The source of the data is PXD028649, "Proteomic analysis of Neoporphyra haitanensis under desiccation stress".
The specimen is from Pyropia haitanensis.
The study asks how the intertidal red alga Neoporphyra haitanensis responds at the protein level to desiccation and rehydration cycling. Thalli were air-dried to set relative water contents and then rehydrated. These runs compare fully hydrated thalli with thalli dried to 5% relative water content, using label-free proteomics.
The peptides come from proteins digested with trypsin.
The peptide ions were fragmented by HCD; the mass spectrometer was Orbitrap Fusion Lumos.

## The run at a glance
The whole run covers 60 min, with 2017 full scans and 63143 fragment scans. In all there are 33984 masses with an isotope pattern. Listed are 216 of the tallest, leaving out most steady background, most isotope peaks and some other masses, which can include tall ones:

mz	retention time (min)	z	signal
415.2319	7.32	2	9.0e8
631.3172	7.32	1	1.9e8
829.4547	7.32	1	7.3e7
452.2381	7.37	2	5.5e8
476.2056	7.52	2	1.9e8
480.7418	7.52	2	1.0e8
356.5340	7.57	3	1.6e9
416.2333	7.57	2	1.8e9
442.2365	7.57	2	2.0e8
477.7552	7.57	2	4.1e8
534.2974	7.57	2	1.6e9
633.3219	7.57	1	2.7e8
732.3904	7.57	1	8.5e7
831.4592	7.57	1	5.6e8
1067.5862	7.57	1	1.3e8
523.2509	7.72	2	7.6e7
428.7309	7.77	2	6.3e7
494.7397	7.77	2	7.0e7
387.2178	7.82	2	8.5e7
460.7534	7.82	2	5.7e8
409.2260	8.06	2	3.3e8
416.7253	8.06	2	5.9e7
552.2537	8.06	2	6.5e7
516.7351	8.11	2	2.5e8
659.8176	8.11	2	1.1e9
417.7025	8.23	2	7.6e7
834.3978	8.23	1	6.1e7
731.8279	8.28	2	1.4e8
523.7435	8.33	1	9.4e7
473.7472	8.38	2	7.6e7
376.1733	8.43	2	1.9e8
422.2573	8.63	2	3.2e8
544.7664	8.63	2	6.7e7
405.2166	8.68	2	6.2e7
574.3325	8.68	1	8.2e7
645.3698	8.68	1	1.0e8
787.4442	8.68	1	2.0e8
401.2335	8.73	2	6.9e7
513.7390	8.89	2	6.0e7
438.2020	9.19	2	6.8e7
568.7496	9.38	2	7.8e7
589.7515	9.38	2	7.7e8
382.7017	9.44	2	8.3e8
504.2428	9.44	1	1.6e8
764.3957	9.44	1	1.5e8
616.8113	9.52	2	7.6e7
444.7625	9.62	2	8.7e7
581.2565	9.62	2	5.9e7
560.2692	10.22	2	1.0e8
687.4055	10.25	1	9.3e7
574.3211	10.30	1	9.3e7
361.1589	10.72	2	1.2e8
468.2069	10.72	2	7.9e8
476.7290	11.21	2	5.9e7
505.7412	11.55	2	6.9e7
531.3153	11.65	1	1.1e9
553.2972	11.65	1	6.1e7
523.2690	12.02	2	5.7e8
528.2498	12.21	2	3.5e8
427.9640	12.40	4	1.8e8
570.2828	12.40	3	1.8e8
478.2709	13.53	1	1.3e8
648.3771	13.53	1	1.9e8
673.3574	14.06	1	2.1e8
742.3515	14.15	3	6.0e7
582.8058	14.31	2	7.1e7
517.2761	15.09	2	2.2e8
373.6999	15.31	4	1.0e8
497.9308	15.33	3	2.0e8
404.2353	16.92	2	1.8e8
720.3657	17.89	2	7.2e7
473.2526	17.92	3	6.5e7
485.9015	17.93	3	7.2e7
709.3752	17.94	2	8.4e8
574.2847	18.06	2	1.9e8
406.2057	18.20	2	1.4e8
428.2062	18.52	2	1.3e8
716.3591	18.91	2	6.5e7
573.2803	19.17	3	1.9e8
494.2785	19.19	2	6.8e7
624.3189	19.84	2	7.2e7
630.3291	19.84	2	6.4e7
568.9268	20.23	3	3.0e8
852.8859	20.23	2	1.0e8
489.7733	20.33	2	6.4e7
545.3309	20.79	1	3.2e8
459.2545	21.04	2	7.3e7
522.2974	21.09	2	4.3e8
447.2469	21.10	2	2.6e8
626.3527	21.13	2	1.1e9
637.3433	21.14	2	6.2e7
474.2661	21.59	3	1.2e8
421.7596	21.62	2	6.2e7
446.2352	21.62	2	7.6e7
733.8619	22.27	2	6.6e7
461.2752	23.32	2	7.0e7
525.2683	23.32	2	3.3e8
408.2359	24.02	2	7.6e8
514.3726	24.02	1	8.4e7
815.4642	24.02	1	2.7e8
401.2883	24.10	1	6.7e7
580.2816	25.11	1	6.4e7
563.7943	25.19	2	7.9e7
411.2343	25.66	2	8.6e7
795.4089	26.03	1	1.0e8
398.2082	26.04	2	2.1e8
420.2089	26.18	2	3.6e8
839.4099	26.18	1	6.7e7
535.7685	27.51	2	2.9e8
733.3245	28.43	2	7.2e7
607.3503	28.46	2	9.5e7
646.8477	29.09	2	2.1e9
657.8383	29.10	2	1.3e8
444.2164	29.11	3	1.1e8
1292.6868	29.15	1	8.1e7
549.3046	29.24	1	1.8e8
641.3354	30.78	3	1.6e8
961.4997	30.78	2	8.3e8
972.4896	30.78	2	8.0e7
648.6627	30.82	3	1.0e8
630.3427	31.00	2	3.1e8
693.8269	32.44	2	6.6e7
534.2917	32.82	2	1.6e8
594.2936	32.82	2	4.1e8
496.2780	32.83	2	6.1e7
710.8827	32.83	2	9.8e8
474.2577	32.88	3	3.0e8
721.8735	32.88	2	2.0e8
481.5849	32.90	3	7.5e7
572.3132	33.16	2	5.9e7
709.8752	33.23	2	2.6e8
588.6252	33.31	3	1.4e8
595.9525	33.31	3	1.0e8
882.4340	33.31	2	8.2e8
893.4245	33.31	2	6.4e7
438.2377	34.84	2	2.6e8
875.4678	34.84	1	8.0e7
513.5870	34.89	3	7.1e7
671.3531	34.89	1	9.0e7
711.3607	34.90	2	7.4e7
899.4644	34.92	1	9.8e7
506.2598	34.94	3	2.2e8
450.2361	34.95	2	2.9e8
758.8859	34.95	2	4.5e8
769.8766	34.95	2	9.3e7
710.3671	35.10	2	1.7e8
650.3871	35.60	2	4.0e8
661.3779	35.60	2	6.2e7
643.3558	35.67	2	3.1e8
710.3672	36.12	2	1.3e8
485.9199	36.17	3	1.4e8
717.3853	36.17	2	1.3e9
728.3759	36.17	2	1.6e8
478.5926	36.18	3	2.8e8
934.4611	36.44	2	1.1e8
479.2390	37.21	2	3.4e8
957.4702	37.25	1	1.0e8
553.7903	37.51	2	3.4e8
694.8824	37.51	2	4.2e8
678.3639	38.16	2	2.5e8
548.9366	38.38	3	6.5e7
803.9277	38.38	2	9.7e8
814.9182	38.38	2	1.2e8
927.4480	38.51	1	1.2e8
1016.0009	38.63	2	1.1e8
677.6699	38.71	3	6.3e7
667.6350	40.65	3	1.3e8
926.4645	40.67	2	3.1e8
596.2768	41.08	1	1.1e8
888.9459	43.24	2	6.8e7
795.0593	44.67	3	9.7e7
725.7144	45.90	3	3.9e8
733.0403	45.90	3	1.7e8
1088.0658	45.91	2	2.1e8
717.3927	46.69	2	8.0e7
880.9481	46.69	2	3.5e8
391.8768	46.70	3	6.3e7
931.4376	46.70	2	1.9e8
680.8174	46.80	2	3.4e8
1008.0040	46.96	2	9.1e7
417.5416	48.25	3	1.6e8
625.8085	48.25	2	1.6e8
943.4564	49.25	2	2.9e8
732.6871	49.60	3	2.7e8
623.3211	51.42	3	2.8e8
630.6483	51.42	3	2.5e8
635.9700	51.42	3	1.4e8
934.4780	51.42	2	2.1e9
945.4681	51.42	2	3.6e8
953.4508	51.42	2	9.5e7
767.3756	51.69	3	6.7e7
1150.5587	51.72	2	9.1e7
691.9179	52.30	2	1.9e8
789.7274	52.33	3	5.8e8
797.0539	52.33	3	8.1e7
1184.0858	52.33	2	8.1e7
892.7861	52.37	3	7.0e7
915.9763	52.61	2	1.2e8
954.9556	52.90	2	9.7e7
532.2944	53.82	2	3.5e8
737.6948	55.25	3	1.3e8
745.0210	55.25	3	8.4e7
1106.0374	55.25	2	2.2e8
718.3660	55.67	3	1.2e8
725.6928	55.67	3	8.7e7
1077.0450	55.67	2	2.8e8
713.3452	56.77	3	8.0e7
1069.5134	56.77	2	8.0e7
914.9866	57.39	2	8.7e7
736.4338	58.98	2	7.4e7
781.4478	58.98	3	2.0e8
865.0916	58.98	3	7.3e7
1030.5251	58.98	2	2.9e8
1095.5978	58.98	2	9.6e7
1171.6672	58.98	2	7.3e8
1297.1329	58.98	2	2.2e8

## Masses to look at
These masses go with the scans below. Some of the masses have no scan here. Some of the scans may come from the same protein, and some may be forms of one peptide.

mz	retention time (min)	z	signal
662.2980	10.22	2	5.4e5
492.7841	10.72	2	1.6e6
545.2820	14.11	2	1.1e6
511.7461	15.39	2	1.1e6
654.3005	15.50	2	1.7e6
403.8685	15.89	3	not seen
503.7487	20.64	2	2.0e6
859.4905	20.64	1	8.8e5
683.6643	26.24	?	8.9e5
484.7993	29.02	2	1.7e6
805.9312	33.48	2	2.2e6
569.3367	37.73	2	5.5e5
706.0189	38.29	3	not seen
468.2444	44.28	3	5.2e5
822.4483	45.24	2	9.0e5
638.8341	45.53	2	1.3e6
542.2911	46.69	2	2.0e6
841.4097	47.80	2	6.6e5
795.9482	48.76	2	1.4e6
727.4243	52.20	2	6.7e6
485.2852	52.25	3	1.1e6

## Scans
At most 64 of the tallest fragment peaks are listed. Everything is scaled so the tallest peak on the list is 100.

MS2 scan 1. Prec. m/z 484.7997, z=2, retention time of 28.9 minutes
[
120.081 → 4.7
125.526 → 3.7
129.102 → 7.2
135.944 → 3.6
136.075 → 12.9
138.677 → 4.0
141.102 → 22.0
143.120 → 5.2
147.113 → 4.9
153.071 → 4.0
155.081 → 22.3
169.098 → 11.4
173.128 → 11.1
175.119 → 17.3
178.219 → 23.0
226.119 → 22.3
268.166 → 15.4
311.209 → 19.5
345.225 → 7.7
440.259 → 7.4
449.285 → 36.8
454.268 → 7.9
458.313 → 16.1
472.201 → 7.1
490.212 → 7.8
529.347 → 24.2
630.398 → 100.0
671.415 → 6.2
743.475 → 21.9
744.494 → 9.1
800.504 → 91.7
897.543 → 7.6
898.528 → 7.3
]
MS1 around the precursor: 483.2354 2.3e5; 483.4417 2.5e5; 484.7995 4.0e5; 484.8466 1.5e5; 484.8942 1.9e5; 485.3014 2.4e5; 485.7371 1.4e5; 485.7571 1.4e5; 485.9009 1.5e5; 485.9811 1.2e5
Putative peptide: APGITAIAVR, secure
Marked peaks:
175.12: y1
345.23: y3
458.31: y4
529.35: y5
630.40: y6
743.48: y7
800.50: y8
897.54: y9
449.29: y9++
169.10: b2
226.12: b3
440.26: b5
141.10: a2
155.08: PG internal
268.17: PGI internal

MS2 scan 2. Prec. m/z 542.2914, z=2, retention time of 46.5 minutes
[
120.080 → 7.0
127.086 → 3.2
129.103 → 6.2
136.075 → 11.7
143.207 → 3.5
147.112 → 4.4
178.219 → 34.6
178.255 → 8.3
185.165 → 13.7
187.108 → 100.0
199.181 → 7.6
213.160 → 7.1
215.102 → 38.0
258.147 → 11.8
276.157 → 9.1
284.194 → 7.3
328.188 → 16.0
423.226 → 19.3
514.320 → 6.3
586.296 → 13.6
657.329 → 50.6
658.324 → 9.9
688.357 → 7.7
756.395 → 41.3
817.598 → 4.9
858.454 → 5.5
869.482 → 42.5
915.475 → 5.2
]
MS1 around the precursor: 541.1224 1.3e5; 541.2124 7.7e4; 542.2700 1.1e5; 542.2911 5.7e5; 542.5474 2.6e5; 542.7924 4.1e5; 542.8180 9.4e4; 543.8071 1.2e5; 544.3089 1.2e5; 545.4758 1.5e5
Putative peptide: DVLVAYFEK, secure
Marked peaks:
147.11: y1
276.16: y2
423.23: y3
586.30: y4
657.33: y5
756.40: y6
869.48: y7
215.10: b2
328.19: b3
129.10: y1-H2O
258.15: y2-H2O
187.11: a2
185.17: VL-CO internal
213.16: VL internal
120.08: imm. F
136.08: imm. Y

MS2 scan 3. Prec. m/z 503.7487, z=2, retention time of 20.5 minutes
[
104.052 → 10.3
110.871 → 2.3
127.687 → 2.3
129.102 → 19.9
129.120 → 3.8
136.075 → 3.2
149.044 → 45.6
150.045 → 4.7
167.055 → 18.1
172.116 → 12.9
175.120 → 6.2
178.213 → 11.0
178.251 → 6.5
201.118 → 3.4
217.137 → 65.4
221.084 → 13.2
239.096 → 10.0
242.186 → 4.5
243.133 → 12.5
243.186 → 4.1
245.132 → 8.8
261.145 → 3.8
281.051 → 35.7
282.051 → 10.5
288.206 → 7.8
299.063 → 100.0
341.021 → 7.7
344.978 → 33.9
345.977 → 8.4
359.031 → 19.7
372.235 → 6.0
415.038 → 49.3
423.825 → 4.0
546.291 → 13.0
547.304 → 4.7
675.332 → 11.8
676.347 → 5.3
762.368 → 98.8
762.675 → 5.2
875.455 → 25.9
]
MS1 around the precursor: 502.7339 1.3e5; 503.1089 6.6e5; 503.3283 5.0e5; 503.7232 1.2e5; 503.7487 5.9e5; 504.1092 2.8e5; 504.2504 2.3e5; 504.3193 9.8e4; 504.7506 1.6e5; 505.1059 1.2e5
Putative peptide: MLSEEELR, secure
Marked peaks:
175.12: y1
288.21: y2
546.29: y4
675.33: y5
762.37: y6
875.46: y7
245.13: b2
217.14: a2
104.05: imm. M

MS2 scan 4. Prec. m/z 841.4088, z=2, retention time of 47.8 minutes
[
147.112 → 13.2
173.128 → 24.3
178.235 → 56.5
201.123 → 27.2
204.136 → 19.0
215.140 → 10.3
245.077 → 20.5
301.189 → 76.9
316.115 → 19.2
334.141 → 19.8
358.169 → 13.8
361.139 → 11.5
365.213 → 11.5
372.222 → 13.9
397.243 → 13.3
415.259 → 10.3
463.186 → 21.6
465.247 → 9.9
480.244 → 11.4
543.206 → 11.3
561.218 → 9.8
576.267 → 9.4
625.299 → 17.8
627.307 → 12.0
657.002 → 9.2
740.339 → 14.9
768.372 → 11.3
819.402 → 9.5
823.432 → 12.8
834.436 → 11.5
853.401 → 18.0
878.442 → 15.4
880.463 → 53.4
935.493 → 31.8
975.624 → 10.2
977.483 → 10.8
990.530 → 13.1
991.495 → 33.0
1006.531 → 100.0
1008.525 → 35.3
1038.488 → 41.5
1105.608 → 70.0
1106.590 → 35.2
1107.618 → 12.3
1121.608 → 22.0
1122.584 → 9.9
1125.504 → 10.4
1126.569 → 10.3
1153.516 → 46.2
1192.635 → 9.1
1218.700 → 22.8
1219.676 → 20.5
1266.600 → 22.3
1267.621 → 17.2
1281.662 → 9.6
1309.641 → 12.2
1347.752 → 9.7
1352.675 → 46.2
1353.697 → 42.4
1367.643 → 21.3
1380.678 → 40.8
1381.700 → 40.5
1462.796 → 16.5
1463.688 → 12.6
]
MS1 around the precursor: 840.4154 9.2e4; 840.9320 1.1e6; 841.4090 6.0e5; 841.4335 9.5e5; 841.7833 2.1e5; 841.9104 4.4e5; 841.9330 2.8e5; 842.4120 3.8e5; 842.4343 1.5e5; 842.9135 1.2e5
Putative peptide: TSGDEAIQGPVFDAFK, secure
Marked peaks:
147.11: y1
365.21: y3
480.24: y4
627.31: y5
823.43: y7
880.46: y8
1008.53: y9
1121.61: y10
1192.64: y11
361.14: b4
561.22: b6
991.50: y9-NH3
543.21: b6-H2O
1038.49: b11-NH3

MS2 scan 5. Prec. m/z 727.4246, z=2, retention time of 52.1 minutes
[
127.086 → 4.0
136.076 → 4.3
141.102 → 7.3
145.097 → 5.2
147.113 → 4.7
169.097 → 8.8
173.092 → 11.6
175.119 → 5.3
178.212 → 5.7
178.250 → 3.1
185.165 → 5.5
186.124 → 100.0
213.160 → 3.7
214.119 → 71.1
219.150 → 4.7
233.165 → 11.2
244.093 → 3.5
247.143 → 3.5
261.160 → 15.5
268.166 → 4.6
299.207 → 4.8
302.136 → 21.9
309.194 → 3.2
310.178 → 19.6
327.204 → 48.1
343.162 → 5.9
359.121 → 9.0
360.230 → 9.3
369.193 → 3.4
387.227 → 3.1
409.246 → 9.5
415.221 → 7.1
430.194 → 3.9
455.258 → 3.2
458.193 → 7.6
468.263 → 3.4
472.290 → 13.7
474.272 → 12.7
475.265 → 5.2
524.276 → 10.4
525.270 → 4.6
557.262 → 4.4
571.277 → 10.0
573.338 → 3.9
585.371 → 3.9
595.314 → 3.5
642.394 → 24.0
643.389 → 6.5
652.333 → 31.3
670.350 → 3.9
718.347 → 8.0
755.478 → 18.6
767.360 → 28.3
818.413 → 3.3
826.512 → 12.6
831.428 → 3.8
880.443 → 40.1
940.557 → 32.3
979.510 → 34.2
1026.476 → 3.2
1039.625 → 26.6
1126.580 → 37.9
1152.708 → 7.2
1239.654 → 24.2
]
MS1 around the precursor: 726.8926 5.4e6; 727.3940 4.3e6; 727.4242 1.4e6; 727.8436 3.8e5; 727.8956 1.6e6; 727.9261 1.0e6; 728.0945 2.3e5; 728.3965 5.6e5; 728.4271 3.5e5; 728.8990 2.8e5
Putative peptide: TAEIVNALGLPSLR, secure
Marked peaks:
175.12: y1
472.29: y4
585.37: y5
642.39: y6
755.48: y7
826.51: y8
940.56: y9
1039.63: y10
1152.71: y11
173.09: b2
302.14: b3
415.22: b4
455.26: y4-NH3
145.10: a2
387.23: a4
268.17: GLP internal
Probably co-isolated: NVLFVIDGADVYK (2+), giving y1 147.11, b2 214.12, y2 310.18, b3 327.20, y3 409.25, b4 474.27, y4 524.28, b5 573.34, y6 652.33, y7 767.36, y8 880.44, y9 979.51, y10 1126.58, y11 1239.65

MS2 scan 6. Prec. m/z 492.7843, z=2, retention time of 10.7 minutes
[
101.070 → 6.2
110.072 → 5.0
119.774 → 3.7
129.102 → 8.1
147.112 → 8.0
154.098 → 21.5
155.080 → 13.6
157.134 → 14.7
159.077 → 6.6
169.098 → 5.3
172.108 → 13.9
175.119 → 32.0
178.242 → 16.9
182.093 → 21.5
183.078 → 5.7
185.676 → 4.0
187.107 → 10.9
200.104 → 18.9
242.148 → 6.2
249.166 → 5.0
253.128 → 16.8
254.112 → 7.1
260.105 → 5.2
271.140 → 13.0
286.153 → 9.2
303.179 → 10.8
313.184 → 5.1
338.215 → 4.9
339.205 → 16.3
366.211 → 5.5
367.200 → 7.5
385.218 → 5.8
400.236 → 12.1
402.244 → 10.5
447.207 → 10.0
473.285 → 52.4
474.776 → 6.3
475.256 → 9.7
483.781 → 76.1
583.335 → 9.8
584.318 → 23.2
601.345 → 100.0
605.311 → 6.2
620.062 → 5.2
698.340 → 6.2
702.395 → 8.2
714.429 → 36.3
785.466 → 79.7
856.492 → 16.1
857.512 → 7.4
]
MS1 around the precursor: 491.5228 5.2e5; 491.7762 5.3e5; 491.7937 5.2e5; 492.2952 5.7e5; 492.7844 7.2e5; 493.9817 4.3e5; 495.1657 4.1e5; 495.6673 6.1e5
Putative peptide: QAAIQAVQR, secure
Marked peaks:
175.12: y1
303.18: y2
402.24: y3
473.29: y4
601.35: y5
714.43: y6
785.47: y7
200.10: b2
271.14: b3
286.15: y2-NH3
385.22: y3-NH3
584.32: y5-NH3
182.09: b2-H2O
183.08: b2-NH3
253.13: b3-H2O
254.11: b3-NH3
366.21: b4-H2O
367.20: b4-NH3
101.07: a1
172.11: a2
483.78: p-H2O++
242.15: IQ internal

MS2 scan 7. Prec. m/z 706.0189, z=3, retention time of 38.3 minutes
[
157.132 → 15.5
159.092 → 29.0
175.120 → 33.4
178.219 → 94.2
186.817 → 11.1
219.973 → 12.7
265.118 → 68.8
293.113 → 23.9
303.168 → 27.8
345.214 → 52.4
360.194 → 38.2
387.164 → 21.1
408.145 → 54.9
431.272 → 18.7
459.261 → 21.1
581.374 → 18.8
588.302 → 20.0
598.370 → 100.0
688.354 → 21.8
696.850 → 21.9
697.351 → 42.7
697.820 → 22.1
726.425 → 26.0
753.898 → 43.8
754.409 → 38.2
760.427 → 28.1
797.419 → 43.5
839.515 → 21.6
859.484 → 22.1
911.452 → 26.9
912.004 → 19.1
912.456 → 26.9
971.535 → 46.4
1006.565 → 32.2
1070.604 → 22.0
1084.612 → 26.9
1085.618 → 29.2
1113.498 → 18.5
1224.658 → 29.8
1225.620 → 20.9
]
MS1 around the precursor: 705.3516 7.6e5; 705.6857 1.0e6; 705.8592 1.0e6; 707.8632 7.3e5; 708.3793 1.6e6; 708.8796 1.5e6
Putative peptide: none found

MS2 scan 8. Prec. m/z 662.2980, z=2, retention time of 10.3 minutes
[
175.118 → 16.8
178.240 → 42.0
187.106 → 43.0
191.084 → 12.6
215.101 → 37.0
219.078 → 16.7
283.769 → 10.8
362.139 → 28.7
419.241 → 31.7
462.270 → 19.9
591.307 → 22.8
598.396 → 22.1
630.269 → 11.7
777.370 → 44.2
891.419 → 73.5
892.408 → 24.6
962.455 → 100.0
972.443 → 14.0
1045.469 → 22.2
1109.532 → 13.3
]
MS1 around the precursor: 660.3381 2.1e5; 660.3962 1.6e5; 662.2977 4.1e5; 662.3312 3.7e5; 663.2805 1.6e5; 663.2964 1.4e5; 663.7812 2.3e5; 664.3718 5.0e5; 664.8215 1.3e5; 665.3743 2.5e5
Putative peptide: DVM[+15.9949]ANDAETSVR, secure
Marked peaks:
175.12: y1
462.27: y4
591.31: y5
777.37: y7
891.42: y8
962.46: y9
215.10: b2
362.14: b3
187.11: a2
191.08: M[+15.9949]A-CO internal
219.08: M[+15.9949]A internal

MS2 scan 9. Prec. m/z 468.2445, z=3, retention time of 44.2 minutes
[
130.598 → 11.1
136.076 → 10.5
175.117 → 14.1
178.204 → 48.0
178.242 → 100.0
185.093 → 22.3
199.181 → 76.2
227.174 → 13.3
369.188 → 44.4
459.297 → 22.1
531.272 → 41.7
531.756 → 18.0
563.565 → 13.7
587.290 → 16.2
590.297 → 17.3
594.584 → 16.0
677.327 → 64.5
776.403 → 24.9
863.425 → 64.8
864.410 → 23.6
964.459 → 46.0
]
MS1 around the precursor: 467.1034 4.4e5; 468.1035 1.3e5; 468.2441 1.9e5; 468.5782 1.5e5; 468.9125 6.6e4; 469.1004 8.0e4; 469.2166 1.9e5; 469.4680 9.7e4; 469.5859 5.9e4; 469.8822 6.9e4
Putative peptide: LIDPTSVSHMFR, secure
Marked peaks:
175.12: y1
590.30: y4
677.33: y5
776.40: y6
863.43: y7
964.46: y8
531.27: y9++
227.17: b2
199.18: a2

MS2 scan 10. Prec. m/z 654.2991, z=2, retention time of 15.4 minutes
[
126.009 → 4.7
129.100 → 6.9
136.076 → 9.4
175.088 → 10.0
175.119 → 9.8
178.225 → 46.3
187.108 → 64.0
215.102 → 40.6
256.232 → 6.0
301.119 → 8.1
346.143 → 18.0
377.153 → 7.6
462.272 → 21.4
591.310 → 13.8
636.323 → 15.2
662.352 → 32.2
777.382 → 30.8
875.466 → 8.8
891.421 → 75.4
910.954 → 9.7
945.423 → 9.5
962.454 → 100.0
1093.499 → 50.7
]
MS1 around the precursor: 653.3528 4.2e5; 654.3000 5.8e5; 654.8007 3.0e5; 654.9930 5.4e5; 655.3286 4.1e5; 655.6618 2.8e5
Compared with scan 8, this peptide measures about 16.00 Da lighter. Shared peaks include that scan's b2, y1, y4, y5, y7, y8 and y9. Shifted by that mass: scan 8's b3 to 346.14.
Putative peptide: DVMANDAETSVR, secure
Marked peaks:
175.12: y1
462.27: y4
591.31: y5
662.35: y6
777.38: y7
891.42: y8
962.45: y9
1093.50: y10
215.10: b2
346.14: b3
945.42: y9-NH3
187.11: a2

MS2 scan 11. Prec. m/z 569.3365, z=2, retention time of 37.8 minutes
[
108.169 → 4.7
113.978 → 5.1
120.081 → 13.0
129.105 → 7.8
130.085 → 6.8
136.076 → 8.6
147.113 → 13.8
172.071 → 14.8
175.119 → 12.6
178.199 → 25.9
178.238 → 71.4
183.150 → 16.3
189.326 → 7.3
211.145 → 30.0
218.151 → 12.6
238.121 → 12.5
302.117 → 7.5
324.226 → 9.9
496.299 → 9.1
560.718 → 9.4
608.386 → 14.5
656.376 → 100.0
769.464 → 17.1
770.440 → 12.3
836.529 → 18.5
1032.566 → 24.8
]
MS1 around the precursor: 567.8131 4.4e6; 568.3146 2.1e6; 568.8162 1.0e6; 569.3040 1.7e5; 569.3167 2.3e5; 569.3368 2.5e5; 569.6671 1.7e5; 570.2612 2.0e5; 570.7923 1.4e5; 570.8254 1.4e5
Putative peptide: no reliable match

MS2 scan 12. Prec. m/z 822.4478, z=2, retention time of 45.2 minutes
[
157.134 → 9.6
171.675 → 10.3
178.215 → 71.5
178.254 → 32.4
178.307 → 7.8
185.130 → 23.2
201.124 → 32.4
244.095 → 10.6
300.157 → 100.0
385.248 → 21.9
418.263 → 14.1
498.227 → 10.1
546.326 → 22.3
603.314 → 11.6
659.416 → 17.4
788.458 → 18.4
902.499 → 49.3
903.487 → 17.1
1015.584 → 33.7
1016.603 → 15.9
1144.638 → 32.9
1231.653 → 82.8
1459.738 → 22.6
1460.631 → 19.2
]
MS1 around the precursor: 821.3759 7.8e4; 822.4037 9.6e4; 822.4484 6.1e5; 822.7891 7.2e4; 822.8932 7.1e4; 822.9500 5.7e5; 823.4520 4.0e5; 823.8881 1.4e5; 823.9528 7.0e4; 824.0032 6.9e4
Putative peptide: IADISELNEIQTAVK, secure
Marked peaks:
418.26: y4
546.33: y5
659.42: y6
788.46: y7
902.50: y8
1015.58: y9
1144.64: y10
1231.65: y11
185.13: b2
300.16: b3
157.13: a2
201.12: IS internal
244.10: NE internal

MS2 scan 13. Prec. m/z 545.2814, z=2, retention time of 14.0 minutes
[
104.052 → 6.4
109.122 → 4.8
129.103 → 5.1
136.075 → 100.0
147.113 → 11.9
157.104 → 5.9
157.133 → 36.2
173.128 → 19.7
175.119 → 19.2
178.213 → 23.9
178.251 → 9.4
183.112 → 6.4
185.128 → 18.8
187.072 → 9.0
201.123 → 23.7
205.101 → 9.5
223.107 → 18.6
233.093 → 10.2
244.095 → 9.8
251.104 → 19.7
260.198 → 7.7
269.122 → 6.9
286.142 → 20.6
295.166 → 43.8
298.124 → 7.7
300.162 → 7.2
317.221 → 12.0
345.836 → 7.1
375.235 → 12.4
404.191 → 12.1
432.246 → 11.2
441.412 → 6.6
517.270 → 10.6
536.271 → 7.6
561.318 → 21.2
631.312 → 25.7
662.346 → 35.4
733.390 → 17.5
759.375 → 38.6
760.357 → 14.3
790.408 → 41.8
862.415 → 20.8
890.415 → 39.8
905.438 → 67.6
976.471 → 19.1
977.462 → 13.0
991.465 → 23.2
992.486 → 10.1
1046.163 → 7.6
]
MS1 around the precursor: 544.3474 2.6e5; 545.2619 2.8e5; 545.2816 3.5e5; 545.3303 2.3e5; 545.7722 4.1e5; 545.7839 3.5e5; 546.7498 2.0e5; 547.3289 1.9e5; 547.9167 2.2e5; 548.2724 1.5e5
Putative peptide: LADGATADSLR, secure
Marked peaks:
175.12: y1
375.24: y3
662.35: y6
733.39: y7
790.41: y8
905.44: y9
976.47: y10
185.13: b2
157.13: a2
536.27: p-H2O++
244.10: ADG internal

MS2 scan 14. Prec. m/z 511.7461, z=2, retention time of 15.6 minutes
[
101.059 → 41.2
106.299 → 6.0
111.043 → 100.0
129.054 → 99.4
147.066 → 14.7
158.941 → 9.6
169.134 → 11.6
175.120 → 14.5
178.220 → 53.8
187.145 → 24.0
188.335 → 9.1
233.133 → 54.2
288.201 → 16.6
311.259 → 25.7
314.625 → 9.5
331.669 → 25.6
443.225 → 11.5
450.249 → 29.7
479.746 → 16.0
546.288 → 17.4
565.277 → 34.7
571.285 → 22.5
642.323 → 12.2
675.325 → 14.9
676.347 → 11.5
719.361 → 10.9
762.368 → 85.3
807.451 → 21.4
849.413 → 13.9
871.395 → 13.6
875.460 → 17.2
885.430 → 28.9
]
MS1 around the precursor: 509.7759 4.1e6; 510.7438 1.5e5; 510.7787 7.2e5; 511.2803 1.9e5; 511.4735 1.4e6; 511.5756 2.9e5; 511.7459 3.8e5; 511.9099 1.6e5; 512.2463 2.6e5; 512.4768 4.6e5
Compared with scan 3, this peptide measures about 15.99 Da heavier. Recurring here: scan 3's y1, y2, y4, y5, y6 and y7.
Putative peptide: M[+15.9949]LSEEELR, secure
Marked peaks:
175.12: y1
288.20: y2
546.29: y4
675.33: y5
762.37: y6
875.46: y7
233.13: a2
479.75: p-CH4SO++

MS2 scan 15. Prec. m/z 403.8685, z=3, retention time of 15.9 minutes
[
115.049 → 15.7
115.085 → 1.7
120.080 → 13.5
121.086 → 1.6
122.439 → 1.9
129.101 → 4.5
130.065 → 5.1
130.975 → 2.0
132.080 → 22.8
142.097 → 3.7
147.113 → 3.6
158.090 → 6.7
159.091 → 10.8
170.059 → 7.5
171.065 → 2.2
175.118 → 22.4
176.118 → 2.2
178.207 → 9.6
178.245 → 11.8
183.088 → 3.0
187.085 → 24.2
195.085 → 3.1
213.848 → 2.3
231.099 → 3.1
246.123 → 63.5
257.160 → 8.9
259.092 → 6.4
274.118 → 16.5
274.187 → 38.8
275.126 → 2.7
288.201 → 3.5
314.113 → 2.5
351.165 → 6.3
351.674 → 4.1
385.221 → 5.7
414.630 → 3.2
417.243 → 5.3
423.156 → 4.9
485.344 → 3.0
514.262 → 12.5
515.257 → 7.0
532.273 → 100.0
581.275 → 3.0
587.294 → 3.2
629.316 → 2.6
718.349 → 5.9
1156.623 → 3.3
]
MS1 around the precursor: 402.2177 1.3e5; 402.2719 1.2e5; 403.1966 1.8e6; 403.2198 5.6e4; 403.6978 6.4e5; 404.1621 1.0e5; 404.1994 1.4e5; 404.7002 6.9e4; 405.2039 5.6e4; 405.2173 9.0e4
Putative peptide: GHSLADPDELR, favoured
Marked peaks:
175.12: y1
288.20: y2
417.24: y3
532.27: y4
629.32: y5
195.09: b2
581.28: b6
158.09: y1-NH3
514.26: y4-H2O

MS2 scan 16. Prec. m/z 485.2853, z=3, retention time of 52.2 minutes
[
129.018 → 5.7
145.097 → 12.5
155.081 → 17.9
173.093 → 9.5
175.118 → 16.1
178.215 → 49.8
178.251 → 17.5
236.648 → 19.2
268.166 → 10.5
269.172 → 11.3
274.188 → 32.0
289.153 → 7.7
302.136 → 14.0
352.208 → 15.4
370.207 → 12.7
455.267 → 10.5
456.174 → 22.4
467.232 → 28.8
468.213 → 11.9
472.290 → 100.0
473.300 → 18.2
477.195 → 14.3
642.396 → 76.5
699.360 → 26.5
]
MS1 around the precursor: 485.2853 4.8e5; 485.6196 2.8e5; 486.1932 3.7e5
Same neutral mass as scan 5, at another charge and at about the same time. Shared peaks include scan 5's b2, b3, y1, y4 and y6.
Putative peptide: TAEIVNALGLPSLR, probable
Marked peaks:
175.12: y1
472.29: y4
236.65: y4++
642.40: y6
173.09: b2
302.14: b3
455.27: y4-NH3
155.08: b2-H2O
145.10: a2
268.17: GLP internal

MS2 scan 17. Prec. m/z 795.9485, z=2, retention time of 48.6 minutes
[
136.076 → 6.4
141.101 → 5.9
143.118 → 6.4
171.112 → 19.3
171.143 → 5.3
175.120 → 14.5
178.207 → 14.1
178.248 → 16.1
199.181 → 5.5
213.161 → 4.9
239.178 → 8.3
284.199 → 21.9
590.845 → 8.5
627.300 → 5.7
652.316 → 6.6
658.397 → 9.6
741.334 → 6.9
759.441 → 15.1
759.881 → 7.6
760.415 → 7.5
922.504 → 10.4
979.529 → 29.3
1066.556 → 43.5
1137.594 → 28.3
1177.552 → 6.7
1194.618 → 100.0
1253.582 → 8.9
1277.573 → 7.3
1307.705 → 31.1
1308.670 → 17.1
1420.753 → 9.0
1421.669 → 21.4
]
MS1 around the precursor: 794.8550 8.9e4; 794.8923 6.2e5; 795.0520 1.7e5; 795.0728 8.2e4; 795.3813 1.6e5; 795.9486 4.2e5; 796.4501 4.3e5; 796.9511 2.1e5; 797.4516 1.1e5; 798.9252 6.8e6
Putative peptide: VAILGASGYTGAELLR, secure
Marked peaks:
175.12: y1
658.40: y6
759.44: y7
922.50: y8
979.53: y9
1066.56: y10
1137.59: y11
1194.62: y12
1307.71: y13
171.11: b2
284.20: b3
143.12: a2
136.08: imm. Y

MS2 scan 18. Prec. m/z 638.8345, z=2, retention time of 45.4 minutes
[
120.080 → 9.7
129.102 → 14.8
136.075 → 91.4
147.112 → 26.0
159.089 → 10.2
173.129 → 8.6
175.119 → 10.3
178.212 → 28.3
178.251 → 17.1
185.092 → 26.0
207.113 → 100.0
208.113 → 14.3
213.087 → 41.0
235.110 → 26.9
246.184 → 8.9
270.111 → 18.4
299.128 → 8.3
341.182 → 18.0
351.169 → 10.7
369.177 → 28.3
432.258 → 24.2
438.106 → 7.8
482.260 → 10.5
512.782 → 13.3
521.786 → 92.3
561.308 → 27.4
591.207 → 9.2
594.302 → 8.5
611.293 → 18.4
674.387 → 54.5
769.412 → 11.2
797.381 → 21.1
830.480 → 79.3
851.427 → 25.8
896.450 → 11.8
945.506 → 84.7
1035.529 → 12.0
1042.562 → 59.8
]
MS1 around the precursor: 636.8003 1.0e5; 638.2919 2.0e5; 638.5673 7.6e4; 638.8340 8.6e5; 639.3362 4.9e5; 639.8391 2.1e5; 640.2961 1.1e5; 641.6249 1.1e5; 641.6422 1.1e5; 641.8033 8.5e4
Putative peptide: YAPDGVIEWVK, secure
Marked peaks:
147.11: y1
246.18: y2
432.26: y3
561.31: y4
674.39: y5
830.48: y7
945.51: y8
1042.56: y9
521.79: y9++
235.11: b2
129.10: y1-H2O
512.78: y9-H2O++
207.11: a2
185.09: PD-CO internal
213.09: PD internal
270.11: PDG internal
369.18: PDGV internal
482.26: PDGVI internal
136.08: imm. Y
159.09: imm. W

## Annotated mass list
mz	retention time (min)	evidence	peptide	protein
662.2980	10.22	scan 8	DVM[+15.9949]ANDAETSVR	Uncharacterized protein (A0ACC3CJB6)
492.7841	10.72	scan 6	QAAIQAVQR	odpA
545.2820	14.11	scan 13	LADGATADSLR	Uncharacterized protein (A0ACC3CHT5)
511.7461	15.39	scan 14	M[+15.9949]LSEEELR	Uncharacterized protein (A0ACC3BVU0)
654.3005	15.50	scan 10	DVMANDAETSVR	Uncharacterized protein (A0ACC3CJB6)
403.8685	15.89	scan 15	GHSLADPDELR (uncertain)	odpA, if the peptide is right
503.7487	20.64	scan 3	MLSEEELR	Uncharacterized protein (A0ACC3BVU0)
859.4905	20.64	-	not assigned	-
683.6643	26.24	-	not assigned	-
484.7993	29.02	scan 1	APGITAIAVR	Uncharacterized protein (A0ACC3C939)
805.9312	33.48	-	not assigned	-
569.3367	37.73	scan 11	not assigned	-
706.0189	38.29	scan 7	not assigned	-
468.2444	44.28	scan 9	LIDPTSVSHMFR	Uncharacterized protein (A0ACC3C939)
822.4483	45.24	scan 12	IADISELNEIQTAVK	odpA
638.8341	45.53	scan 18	YAPDGVIEWVK	Uncharacterized protein (A0ACC3C5Y5)
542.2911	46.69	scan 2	DVLVAYFEK	Uncharacterized protein (A0ACC3C5Y5)
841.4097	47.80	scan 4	TSGDEAIQGPVFDAFK	Uncharacterized protein (A0ACC3CC32)
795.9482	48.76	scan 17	VAILGASGYTGAELLR	Uncharacterized protein (A0ACC3CHT5)
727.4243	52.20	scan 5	TAEIVNALGLPSLR	Uncharacterized protein (A0ACC3BVU0)
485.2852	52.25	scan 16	TAEIVNALGLPSLR	Uncharacterized protein (A0ACC3BVU0)

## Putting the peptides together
- Scans 1 and 9: 2 peptides of Uncharacterized protein (I4F81_009019, A0ACC3C939, Pyropia yezoensis). These scans cover residues 34-43 and 60-71 of its 248 residues.
- Scans 2 and 18: 2 peptides of Uncharacterized protein (I4F81_007946, A0ACC3C5Y5, Pyropia yezoensis). These scans cover residues 644-654 and 731-739 of its 751 residues.
- Scans 3, 5, 14 and 16: 2 peptides of Uncharacterized protein (I4F81_004576, A0ACC3BVU0, Pyropia yezoensis). These scans cover residues 110-117 and 136-149 of its 180 residues.
- Scans 6 and 12: 2 peptides of Pyruvate dehydrogenase E1 component subunit alpha (odpA, M9PQP1, Pyropia haitanensis). These scans cover residues 238-246 and 301-315 of its 344 residues. Scan 15 may belong here too.
- Scans 13 and 17: 2 peptides of Uncharacterized protein (I4F81_012135, A0ACC3CHT5, Pyropia yezoensis). These scans cover residues 11-26 and 245-255 of its 342 residues.